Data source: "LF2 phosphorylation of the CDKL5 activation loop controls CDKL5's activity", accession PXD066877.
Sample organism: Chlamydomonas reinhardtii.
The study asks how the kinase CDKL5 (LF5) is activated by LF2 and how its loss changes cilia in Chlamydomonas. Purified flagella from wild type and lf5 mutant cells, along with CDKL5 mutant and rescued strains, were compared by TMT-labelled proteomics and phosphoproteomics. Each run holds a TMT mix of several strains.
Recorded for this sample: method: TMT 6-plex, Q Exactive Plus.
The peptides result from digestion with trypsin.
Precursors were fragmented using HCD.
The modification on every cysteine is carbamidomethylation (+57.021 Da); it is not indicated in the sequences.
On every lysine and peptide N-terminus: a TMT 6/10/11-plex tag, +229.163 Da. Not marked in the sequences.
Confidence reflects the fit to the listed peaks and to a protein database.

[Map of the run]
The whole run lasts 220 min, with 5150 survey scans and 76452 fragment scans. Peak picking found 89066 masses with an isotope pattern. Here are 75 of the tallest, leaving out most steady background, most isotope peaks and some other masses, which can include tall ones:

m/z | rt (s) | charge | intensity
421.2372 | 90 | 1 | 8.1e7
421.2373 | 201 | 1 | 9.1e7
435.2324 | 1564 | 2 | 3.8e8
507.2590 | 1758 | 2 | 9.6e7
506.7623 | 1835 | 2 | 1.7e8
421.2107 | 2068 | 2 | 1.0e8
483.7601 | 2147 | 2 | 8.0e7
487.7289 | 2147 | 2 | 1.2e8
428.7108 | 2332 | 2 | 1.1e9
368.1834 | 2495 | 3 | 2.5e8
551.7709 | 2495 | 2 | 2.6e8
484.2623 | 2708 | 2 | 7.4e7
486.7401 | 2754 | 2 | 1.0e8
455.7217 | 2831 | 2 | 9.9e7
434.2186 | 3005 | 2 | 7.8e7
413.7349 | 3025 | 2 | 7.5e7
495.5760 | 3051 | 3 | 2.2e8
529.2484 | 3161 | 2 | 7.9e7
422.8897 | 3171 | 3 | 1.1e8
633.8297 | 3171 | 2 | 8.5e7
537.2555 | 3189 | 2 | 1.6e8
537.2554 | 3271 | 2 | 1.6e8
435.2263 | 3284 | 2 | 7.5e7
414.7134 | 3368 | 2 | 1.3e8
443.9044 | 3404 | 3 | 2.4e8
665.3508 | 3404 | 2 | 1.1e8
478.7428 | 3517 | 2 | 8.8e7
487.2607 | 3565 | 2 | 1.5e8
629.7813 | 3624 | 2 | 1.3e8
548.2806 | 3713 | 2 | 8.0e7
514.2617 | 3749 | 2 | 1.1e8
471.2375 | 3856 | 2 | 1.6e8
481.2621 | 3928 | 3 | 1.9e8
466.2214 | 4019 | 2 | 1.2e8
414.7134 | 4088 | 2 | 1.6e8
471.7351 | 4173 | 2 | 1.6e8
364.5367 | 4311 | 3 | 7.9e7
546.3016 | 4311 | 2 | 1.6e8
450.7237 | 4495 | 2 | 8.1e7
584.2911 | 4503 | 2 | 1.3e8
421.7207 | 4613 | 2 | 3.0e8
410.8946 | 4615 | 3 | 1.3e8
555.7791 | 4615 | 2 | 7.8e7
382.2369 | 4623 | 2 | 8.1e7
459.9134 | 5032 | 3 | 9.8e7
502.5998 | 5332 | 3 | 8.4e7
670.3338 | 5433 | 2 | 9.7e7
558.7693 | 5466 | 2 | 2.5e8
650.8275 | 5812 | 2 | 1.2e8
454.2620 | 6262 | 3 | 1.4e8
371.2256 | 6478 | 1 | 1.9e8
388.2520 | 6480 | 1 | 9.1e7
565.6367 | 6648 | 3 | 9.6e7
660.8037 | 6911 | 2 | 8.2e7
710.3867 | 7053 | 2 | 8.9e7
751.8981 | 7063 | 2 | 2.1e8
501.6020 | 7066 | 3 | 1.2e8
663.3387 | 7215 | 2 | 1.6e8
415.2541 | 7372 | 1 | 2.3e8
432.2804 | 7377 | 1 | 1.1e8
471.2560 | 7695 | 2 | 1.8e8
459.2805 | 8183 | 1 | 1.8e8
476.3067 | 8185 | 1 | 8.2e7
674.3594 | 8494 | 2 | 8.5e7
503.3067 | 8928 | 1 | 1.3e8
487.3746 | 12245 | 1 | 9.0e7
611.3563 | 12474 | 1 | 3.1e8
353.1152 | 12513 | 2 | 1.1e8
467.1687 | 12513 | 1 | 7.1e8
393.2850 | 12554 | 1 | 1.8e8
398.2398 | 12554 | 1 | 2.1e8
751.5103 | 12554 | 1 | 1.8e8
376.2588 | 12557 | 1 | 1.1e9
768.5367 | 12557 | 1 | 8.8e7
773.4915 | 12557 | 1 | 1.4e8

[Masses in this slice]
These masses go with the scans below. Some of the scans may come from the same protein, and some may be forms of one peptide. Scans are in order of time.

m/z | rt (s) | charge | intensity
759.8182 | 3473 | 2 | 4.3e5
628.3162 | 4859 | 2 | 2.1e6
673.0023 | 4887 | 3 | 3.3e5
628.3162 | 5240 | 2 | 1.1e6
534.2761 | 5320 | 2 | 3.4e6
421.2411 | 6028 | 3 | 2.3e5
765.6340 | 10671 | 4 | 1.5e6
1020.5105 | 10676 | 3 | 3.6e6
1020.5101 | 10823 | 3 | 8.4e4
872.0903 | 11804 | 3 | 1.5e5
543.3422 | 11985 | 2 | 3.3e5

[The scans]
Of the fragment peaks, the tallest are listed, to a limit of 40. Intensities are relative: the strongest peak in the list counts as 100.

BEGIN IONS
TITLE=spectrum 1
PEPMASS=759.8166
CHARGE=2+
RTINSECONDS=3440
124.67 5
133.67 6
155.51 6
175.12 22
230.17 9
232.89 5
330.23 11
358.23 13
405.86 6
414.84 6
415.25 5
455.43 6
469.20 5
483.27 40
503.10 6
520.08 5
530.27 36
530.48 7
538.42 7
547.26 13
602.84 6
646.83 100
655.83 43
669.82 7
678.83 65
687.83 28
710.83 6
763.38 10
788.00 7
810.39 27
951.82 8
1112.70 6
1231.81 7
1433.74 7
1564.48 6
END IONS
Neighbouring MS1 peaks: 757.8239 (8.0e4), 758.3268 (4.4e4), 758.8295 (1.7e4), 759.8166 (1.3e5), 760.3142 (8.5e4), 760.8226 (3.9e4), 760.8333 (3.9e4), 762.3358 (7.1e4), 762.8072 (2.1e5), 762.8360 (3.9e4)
Assignments:
mz,ion
175.12,y(1)
230.17,whole tag
330.23,a(1)
358.23,b(1)
415.25,b(2)
483.27,y(4)-CH4SO
530.27,b(3)
547.26,y(4)
710.83,prec-H3PO4++
First choice: QGDGM(+15.99)AS(+79.97)PM(+15.99)QR
Confidence: high

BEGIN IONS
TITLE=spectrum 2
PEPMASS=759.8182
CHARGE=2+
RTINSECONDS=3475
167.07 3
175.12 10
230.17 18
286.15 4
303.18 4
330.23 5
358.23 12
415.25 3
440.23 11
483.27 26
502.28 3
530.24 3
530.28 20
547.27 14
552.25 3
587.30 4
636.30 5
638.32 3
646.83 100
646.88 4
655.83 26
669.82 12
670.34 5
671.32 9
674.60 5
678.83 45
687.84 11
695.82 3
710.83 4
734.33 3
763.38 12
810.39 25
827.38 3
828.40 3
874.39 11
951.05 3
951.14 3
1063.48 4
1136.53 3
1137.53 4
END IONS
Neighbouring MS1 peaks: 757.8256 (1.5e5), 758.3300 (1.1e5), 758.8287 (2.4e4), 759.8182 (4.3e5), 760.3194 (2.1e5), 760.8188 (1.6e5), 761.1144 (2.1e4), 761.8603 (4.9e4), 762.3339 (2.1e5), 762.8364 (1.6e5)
The same precursor as scan 1. The peaks in common include scan 1's b(1), b(2), b(3), y(1) and y(4).
Assignments:
mz,ion
175.12,y(1)
230.17,whole tag
286.15,y(2)-NH3
303.18,y(2)
330.23,a(1)
358.23,b(1)
415.25,b(2)
483.27,y(4)-CH4SO
502.28,a(3)
530.24,y(4)-NH3
530.28,b(3)
547.27,y(4)
587.30,b(4)
670.34,b(5)-CH4SO
710.83,prec-H3PO4++
734.33,b(5)
874.39,b(7)-H3PO4
First choice: QGDGM(+15.99)AS(+79.97)PM(+15.99)QR
Confidence: high

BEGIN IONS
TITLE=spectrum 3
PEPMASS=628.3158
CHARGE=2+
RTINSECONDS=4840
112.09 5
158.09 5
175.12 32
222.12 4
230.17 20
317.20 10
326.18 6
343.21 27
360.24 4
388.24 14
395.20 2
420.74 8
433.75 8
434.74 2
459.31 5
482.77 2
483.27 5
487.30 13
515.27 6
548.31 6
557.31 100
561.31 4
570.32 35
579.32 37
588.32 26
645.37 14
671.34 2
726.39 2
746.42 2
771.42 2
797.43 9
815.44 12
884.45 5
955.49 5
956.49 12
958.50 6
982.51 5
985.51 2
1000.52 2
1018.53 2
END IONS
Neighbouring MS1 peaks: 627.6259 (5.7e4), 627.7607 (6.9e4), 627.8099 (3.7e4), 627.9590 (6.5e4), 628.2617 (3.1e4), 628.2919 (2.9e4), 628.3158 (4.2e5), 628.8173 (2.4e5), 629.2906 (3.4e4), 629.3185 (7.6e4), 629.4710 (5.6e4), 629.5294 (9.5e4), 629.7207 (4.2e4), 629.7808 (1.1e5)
Assignments:
mz,ion
112.09,immonium R-NH3
158.09,y(1)-NH3
175.12,y(1)
230.17,whole tag
317.20,b(1)
326.18,y(3)-NH3
343.21,y(3)
360.24,a(2)
388.24,b(2)
459.31,a(3)
487.30,b(3)
579.32,prec-H3PO4++
645.37,b(5)
671.34,y(7)-H3PO4
746.42,b(6)
815.44,b(7)-H3PO4
First choice: SAVTGTS(+79.97)PAR
Confidence: high

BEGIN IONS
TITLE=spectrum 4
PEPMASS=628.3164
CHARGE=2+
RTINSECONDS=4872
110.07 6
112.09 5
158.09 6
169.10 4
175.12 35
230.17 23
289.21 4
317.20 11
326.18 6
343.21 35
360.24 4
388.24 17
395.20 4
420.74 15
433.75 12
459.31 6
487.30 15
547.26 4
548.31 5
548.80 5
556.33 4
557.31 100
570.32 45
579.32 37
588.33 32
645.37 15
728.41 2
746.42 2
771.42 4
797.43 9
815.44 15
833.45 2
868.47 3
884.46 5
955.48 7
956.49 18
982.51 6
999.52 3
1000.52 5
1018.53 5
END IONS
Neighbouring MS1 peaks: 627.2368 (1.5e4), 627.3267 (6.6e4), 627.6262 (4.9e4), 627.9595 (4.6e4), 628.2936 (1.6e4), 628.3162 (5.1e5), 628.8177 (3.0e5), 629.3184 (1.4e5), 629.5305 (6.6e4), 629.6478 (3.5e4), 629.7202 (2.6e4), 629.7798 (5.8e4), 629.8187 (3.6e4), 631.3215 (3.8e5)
The same precursor as scan 3. Recurring here: scan 3's b(1), b(2), b(3), b(5), b(6), y(1) and y(3).
Assignments:
mz,ion
112.09,immonium R-NH3
158.09,y(1)-NH3
175.12,y(1)
230.17,whole tag
289.21,a(1)
317.20,b(1)
326.18,y(3)-NH3
343.21,y(3)
360.24,a(2)
388.24,b(2)
459.31,a(3)
487.30,b(3)
579.32,prec-H3PO4++
645.37,b(5)
728.41,b(6)-H2O
746.42,b(6)
815.44,b(7)-H3PO4
First choice: SAVTGTS(+79.97)PAR
Confidence: high

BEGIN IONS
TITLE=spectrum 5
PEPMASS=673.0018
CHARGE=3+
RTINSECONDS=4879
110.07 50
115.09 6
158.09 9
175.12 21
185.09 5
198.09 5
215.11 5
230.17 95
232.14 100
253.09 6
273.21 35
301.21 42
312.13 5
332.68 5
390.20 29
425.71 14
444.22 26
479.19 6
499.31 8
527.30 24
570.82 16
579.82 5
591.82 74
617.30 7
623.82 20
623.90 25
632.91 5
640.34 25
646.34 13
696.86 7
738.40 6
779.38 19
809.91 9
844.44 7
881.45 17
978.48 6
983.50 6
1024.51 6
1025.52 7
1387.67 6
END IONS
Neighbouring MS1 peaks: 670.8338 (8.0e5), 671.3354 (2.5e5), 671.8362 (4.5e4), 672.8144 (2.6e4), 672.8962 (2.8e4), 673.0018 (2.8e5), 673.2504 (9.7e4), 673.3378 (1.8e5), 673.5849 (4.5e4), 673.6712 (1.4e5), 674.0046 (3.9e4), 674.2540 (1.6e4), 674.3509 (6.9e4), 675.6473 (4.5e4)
Assignments:
mz,ion
110.07,immonium H
158.09,y(1)-NH3
175.12,y(1)
215.11,y(2)-NH3
230.17,whole tag
232.14,y(2)
253.09,int HD
273.21,a(1)
301.21,b(1)
332.68,b(4)++
390.20,b(5)++
425.71,b(6)++
444.22,y(4)
479.19,int PEHD
499.31,a(3)
527.30,b(3)
570.82,y(10)-H3PO4++
640.34,prec-H3PO4+++
646.34,b(4)-H2O
696.86,y(12)-H3PO4++
738.40,b(11)-H3PO4++
779.38,b(5)
809.91,y(14)-H3PO4++
844.44,b(13)-H3PO4++
978.48,b(8)
First choice: APEHDAAGAKS(+79.97)PDGR
Confidence: high

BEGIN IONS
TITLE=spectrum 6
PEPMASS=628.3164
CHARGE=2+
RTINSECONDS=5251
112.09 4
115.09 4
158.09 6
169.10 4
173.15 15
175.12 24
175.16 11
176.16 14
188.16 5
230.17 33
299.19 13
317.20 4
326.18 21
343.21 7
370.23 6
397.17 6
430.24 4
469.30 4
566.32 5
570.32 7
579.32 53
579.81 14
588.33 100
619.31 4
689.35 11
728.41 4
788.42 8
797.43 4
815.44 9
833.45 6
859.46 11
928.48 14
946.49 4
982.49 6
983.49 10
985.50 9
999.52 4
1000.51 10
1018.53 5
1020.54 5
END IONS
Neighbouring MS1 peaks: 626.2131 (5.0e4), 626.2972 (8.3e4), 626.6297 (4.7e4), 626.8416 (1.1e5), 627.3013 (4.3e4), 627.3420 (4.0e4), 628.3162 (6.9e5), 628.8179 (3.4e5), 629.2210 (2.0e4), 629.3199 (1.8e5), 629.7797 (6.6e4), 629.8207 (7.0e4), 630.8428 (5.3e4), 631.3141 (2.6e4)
Assignments:
mz,ion
112.09,immonium R-NH3
158.09,y(1)-NH3
175.12,y(1)
230.17,whole tag
326.18,y(3)-NH3
343.21,y(3)
370.23,b(2)-H3PO4
397.17,b(1)
430.24,y(4)
469.30,b(3)-H3PO4
579.32,prec-H3PO4++
619.31,prec-H2O++
689.35,y(7)
728.41,b(6)-H3PO4
788.42,y(8)
815.44,b(7)-H3PO4
859.46,y(9)
First choice: S(+79.97)AVTGTSPAR
Confidence: high

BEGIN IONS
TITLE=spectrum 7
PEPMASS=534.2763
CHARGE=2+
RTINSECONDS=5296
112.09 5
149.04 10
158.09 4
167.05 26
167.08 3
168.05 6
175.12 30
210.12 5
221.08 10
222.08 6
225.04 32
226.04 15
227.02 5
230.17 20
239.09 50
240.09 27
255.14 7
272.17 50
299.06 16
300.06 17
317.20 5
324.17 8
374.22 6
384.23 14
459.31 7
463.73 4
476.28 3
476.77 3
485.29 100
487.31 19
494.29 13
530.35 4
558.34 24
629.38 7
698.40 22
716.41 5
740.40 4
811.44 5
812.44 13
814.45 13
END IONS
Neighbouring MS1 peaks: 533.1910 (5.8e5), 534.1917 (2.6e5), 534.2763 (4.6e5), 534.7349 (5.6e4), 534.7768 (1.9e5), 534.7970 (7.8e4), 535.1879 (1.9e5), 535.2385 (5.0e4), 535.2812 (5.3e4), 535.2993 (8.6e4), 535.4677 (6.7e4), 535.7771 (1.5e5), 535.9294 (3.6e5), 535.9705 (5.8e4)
Assignments:
mz,ion
112.09,immonium R-NH3
158.09,y(1)-NH3
175.12,y(1)
230.17,whole tag
255.14,y(2)-NH3
272.17,y(2)
317.20,b(1)
374.22,b(2)
459.31,a(3)
485.29,prec-H3PO4++
487.31,b(3)
530.35,a(4)
558.34,b(4)
629.38,b(5)
698.40,b(6)-H3PO4
First choice: SGLAAS(+79.97)PR
Confidence: high

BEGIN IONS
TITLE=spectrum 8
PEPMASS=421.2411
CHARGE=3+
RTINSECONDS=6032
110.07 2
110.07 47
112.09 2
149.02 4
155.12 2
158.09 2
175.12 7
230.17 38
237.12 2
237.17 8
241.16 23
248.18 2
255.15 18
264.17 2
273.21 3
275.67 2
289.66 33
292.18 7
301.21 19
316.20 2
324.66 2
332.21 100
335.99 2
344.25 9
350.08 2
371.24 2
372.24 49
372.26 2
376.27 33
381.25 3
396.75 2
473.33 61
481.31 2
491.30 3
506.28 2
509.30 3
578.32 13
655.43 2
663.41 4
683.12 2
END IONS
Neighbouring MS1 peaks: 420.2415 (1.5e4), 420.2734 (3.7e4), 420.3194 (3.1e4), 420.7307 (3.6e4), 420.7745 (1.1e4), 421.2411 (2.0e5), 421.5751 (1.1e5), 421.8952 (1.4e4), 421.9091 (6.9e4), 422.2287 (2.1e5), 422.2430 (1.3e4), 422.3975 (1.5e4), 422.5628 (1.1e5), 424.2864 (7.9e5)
Assignments:
mz,ion
110.07,immonium H
230.17,whole tag
237.17,y(2)++
255.15,b(3)++
273.21,a(1)
289.66,b(4)-H3PO4++
301.21,b(1)
344.25,a(2)
372.24,b(2)
376.27,y(1)
396.75,y(5)-H3PO4++
473.33,y(2)
481.31,a(3)
509.30,b(3)
578.32,b(4)-H3PO4
655.43,y(4)-H3PO4
First choice: AAHS(+79.97)LPK
Confidence: high

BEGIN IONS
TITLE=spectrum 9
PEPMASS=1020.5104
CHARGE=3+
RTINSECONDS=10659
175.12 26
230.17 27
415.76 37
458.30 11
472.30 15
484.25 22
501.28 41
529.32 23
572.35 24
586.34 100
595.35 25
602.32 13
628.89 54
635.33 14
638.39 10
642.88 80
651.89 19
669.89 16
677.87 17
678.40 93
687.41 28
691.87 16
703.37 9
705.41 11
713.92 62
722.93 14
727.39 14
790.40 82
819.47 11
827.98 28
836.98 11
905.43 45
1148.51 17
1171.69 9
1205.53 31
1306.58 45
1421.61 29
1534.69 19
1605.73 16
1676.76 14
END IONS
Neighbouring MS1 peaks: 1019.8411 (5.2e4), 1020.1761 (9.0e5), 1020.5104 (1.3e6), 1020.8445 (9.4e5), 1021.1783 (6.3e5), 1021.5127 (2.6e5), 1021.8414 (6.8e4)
Assignments:
mz,ion
175.12,y(1)
230.17,whole tag
415.76,b(4)-H3PO4++
472.30,b(5)-H3PO4++
484.25,y(4)-NH3
501.28,y(4)
529.32,b(6)-H3PO4++
586.34,b(7)-H3PO4++
602.32,y(5)
635.33,b(7)++
642.88,b(8)-H3PO4++
678.40,b(9)-H3PO4++
691.87,b(8)++
703.37,y(6)
713.92,b(10)-H3PO4++
727.39,b(9)++
790.40,y(7)
827.98,b(12)-H3PO4++
905.43,y(8)
1148.51,y(11)
1171.69,b(7)-H3PO4
1205.53,y(12)
1306.58,y(13)
1421.61,y(14)
1534.69,y(15)
1605.73,y(16)
1676.76,y(17)
First choice: S(+79.97)SKSLNNLAALDTGGADDSTTPTQR with an M+1 precursor
Confidence: medium
Runners-up: SSKS(+79.97)LNNLAALDTGGADDSTTPTQR with an M+1 precursor - very low; SS(+79.97)KSLNNLAALDTGGADDSTTPTQR with an M+1 precursor - very low

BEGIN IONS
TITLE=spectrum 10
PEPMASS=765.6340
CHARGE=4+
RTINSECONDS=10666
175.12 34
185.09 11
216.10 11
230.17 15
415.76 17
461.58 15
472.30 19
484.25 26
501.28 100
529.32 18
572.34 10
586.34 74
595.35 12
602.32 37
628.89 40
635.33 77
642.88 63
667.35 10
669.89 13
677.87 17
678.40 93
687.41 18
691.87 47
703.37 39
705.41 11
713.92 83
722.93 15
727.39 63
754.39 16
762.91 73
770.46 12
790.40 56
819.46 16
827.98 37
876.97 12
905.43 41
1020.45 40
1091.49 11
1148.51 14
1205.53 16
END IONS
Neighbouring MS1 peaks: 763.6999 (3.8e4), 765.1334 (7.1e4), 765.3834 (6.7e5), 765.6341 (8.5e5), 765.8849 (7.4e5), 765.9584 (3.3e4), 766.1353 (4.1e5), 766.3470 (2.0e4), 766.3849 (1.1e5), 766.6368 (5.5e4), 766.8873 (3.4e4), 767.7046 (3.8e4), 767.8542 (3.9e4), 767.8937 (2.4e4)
Assignments:
mz,ion
175.12,y(1)
216.10,int TGG
230.17,whole tag
415.76,b(4)-H3PO4++
472.30,b(5)-H3PO4++
484.25,y(4)-NH3
501.28,y(4)
529.32,b(6)-H3PO4++
586.34,b(7)-H3PO4++
602.32,y(5)
635.33,b(7)++
642.88,b(8)-H3PO4++
678.40,b(9)-H3PO4++
691.87,b(8)++
703.37,y(6)
713.92,b(10)-H3PO4++
727.39,b(9)++
754.39,b(10)-NH3++
762.91,b(10)++
770.46,b(11)-H3PO4++
790.40,y(7)
819.46,b(11)++
827.98,b(12)-H3PO4++
876.97,b(12)++
905.43,y(8)
1020.45,y(9)
1091.49,y(10)
1148.51,y(11)
1205.53,y(12)
First choice: S(+79.97)SKSLNNLAALDTGGADDSTTPTQR with an M+1 precursor
Confidence: low
Runners-up: SS(+79.97)KSLNNLAALDTGGADDSTTPTQR with an M+1 precursor - very low; SSKS(+79.97)LNNLAALDTGGADDSTTPTQR with an M+1 precursor - very low

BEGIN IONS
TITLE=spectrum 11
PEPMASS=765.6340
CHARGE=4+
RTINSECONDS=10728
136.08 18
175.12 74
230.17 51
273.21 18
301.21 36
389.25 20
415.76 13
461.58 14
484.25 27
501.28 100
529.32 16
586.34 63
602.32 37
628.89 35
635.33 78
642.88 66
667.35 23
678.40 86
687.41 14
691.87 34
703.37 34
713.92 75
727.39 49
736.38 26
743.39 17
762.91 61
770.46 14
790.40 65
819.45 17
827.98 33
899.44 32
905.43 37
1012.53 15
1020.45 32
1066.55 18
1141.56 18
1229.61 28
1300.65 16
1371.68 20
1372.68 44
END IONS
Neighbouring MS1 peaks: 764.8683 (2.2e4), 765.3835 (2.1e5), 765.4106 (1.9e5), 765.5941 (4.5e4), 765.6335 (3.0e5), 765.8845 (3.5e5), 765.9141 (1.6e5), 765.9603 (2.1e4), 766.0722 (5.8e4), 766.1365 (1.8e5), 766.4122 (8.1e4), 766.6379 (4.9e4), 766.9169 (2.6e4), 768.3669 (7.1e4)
Assignments:
mz,ion
175.12,y(1)
230.17,whole tag
415.76,b(4)-H3PO4++
484.25,y(4)-NH3
501.28,y(4)
529.32,b(6)-H3PO4++
586.34,b(7)-H3PO4++
602.32,y(5)
635.33,b(7)++
642.88,b(8)-H3PO4++
678.40,b(9)-H3PO4++
691.87,b(8)++
703.37,y(6)
713.92,b(10)-H3PO4++
727.39,b(9)++
762.91,b(10)++
770.46,b(11)-H3PO4++
790.40,y(7)
819.45,b(11)++
827.98,b(12)-H3PO4++
905.43,y(8)
1020.45,y(9)
First choice: S(+79.97)SKSLNNLAALDTGGADDSTTPTQR with an M+1 precursor
Confidence: very low
Runners-up: SSKS(+79.97)LNNLAALDTGGADDSTTPTQR with an M+1 precursor - very low; SS(+79.97)KSLNNLAALDTGGADDSTTPTQR with an M+1 precursor - very low

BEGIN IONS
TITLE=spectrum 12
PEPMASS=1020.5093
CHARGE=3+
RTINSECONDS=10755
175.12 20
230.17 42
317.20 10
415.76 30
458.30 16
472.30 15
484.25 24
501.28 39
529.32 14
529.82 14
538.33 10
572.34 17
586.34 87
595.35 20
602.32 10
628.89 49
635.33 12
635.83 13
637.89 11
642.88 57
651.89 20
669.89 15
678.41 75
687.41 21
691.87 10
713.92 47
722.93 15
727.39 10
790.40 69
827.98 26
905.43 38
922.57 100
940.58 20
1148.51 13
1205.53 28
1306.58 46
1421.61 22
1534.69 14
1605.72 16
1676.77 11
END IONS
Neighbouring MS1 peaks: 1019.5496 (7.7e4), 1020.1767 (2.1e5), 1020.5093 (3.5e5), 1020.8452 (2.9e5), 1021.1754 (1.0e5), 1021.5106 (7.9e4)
Assignments:
mz,ion
175.12,y(1)
230.17,whole tag
317.20,b(1)
415.76,b(4)-H3PO4++
472.30,b(5)-H3PO4++
484.25,y(4)-NH3
501.28,y(4)
529.32,b(6)-H3PO4++
586.34,b(7)-H3PO4++
602.32,y(5)
635.33,b(7)++
635.83,b(7)++ 13C
642.88,b(8)-H3PO4++
678.41,b(9)-H3PO4++
691.87,b(8)++
713.92,b(10)-H3PO4++
727.39,b(9)++
790.40,y(7)
827.98,b(12)-H3PO4++
905.43,y(8)
1148.51,y(11)
1205.53,y(12)
1306.58,y(13)
1421.61,y(14)
1534.69,y(15)
1605.72,y(16)
1676.77,y(17)
First choice: SSKS(+79.97)LNNLAALDTGGADDSTTPTQR with an M+1 precursor
Confidence: low
Runners-up: SS(+79.97)KSLNNLAALDTGGADDSTTPTQR with an M+1 precursor - very low; S(+79.97)SKSLNNLAALDTGGADDSTTPTQR with an M+1 precursor - very low

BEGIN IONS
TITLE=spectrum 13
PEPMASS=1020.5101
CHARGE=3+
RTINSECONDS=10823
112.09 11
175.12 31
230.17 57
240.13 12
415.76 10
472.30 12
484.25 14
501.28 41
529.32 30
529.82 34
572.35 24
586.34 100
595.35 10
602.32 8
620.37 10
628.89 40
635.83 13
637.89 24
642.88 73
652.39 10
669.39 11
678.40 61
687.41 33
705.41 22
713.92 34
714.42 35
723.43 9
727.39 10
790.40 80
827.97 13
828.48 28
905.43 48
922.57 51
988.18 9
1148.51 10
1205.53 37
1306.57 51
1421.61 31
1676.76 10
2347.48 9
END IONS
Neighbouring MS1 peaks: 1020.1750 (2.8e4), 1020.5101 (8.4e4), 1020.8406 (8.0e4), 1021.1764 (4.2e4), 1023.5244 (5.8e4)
Assignments:
mz,ion
112.09,immonium R-NH3
175.12,y(1)
230.17,whole tag
415.76,b(4)-H3PO4++
472.30,b(5)-H3PO4++
484.25,y(4)-NH3
501.28,y(4)
529.32,b(6)-H3PO4++
586.34,b(7)-H3PO4++
602.32,y(5)
642.88,b(8)-H3PO4++
678.40,b(9)-H3PO4++
713.92,b(10)-H3PO4++
714.42,b(10)-H3PO4++ 13C
727.39,b(9)++
790.40,y(7)
827.97,b(12)-H3PO4++
828.48,b(12)-H3PO4++ 13C
905.43,y(8)
1148.51,y(11)
1205.53,y(12)
1306.57,y(13)
1421.61,y(14)
1676.76,y(17)
First choice: S(+79.97)SKSLNNLAALDTGGADDSTTPTQR with an M+1 precursor
Confidence: low
Runners-up: SS(+79.97)KSLNNLAALDTGGADDSTTPTQR with an M+1 precursor - very low; SSKS(+79.97)LNNLAALDTGGADDSTTPTQR with an M+1 precursor - very low

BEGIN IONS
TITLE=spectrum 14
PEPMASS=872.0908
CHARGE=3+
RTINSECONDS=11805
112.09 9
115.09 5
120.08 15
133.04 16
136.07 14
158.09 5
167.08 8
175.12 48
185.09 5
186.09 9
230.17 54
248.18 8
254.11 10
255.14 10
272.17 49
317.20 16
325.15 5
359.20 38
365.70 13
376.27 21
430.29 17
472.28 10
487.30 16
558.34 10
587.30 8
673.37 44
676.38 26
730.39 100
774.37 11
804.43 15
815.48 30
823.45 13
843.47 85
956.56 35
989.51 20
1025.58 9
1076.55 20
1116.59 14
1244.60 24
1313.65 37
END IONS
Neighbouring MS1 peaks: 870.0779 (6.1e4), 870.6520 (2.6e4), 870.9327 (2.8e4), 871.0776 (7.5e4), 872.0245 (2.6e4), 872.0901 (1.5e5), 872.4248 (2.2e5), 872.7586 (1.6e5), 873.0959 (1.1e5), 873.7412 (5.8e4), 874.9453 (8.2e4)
Assignments:
mz,ion
112.09,immonium R-NH3
120.08,immonium F
133.04,immonium C(cam)
158.09,y(1)-NH3
167.08,int SP-H2O
175.12,y(1)
185.09,int SP
186.09,int GQ
230.17,whole tag
255.14,y(2)-NH3
272.17,y(2)
317.20,b(1)
359.20,y(3)
430.29,b(2)
472.28,y(4)
487.30,b(3)
558.34,b(4)
673.37,b(5)
676.38,y(6)
730.39,b(6)
804.43,y(7)
815.48,a(7)
843.47,b(7)
956.56,b(8)
989.51,y(9)
1076.55,y(10)
1116.59,b(9)
1313.65,y(13)-H3PO4
First choice: SIGADGLLCSPS(+79.97)ASGQQGFLSPR
Confidence: medium
Runners-up: SIGADGLLCS(+79.97)PSASGQQGFLSPR - very low

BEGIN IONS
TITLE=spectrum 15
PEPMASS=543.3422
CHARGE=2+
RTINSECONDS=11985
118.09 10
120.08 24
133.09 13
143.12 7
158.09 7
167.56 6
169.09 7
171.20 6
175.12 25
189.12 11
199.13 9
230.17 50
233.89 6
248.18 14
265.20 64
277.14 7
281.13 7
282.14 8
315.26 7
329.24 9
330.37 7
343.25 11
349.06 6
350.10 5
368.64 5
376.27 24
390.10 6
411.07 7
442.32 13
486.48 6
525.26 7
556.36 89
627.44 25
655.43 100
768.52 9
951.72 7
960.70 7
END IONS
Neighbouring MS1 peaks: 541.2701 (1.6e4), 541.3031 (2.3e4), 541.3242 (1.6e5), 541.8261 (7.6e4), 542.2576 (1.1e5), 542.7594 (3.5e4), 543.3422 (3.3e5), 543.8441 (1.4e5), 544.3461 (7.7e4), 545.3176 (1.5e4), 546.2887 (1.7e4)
Assignments:
mz,ion
118.09,y(1)
189.12,y(2)
230.17,whole tag
315.26,a(1)
343.25,b(1)
442.32,b(2)
556.36,b(3)
627.44,a(4)
655.43,b(4)
768.52,b(5)
First choice: IVNVLEAV
Confidence: high

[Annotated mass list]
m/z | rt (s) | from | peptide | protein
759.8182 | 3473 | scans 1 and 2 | QGDGM(+15.99)AS(+79.97)PM(+15.99)QR | TIR domain-containing protein (A0A2K3E2G5)
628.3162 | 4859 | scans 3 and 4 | SAVTGTS(+79.97)PAR | TIR domain-containing protein (A0A2K3E2G5)
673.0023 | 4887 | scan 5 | APEHDAAGAKS(+79.97)PDGR | non-specific serine/threonine protein kinase (A0A2K3D8F8)
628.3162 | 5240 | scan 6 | S(+79.97)AVTGTSPAR | TIR domain-containing protein (A0A2K3E2G5)
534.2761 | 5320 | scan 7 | SGLAAS(+79.97)PR | TIR domain-containing protein (A0A2K3E2G5)
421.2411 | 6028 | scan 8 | AAHS(+79.97)LPK | non-specific serine/threonine protein kinase (A0A2K3D8F8)
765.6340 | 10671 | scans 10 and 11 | S(+79.97)SKSLNNLAALDTGGADDSTTPTQR with an M+1 precursor (site uncertain) | 5'-nucleotidase (A0A2K3DXP6)
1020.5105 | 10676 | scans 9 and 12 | S(+79.97)SKSLNNLAALDTGGADDSTTPTQR with an M+1 precursor (site uncertain) | 5'-nucleotidase (A0A2K3DXP6)
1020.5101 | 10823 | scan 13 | S(+79.97)SKSLNNLAALDTGGADDSTTPTQR with an M+1 precursor (site uncertain) | 5'-nucleotidase (A0A2K3DXP6)
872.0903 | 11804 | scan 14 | SIGADGLLCSPS(+79.97)ASGQQGFLSPR (site uncertain) | TIR domain-containing protein (A0A2K3E2G5)
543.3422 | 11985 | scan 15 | IVNVLEAV | 5'-nucleotidase (A0A2K3DXP6)

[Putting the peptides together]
- Scans 1, 2, 3, 4, 6, 7 and 14: 4 peptides of TIR domain-containing protein (CHLRE_02g103800v5, A0A2K3E2G5). These scans cover residues 1454-1461, 1555-1565, 1699-1721 and 1760-1769 of its 1779 residues.
- Scans 5 and 8: 2 peptides of non-specific serine/threonine protein kinase (CHLRE_11g477000v5, A0A2K3D8F8). These scans cover residues 258-264 and 532-546 of its 670 residues.
- Scans 9, 10, 11, 12, 13 and 15: 2 peptides of 5'-nucleotidase (CHLRE_03g180450v5, A0A2K3DXP6). These scans cover residues 575-599 and 627-634 of its 634 residues.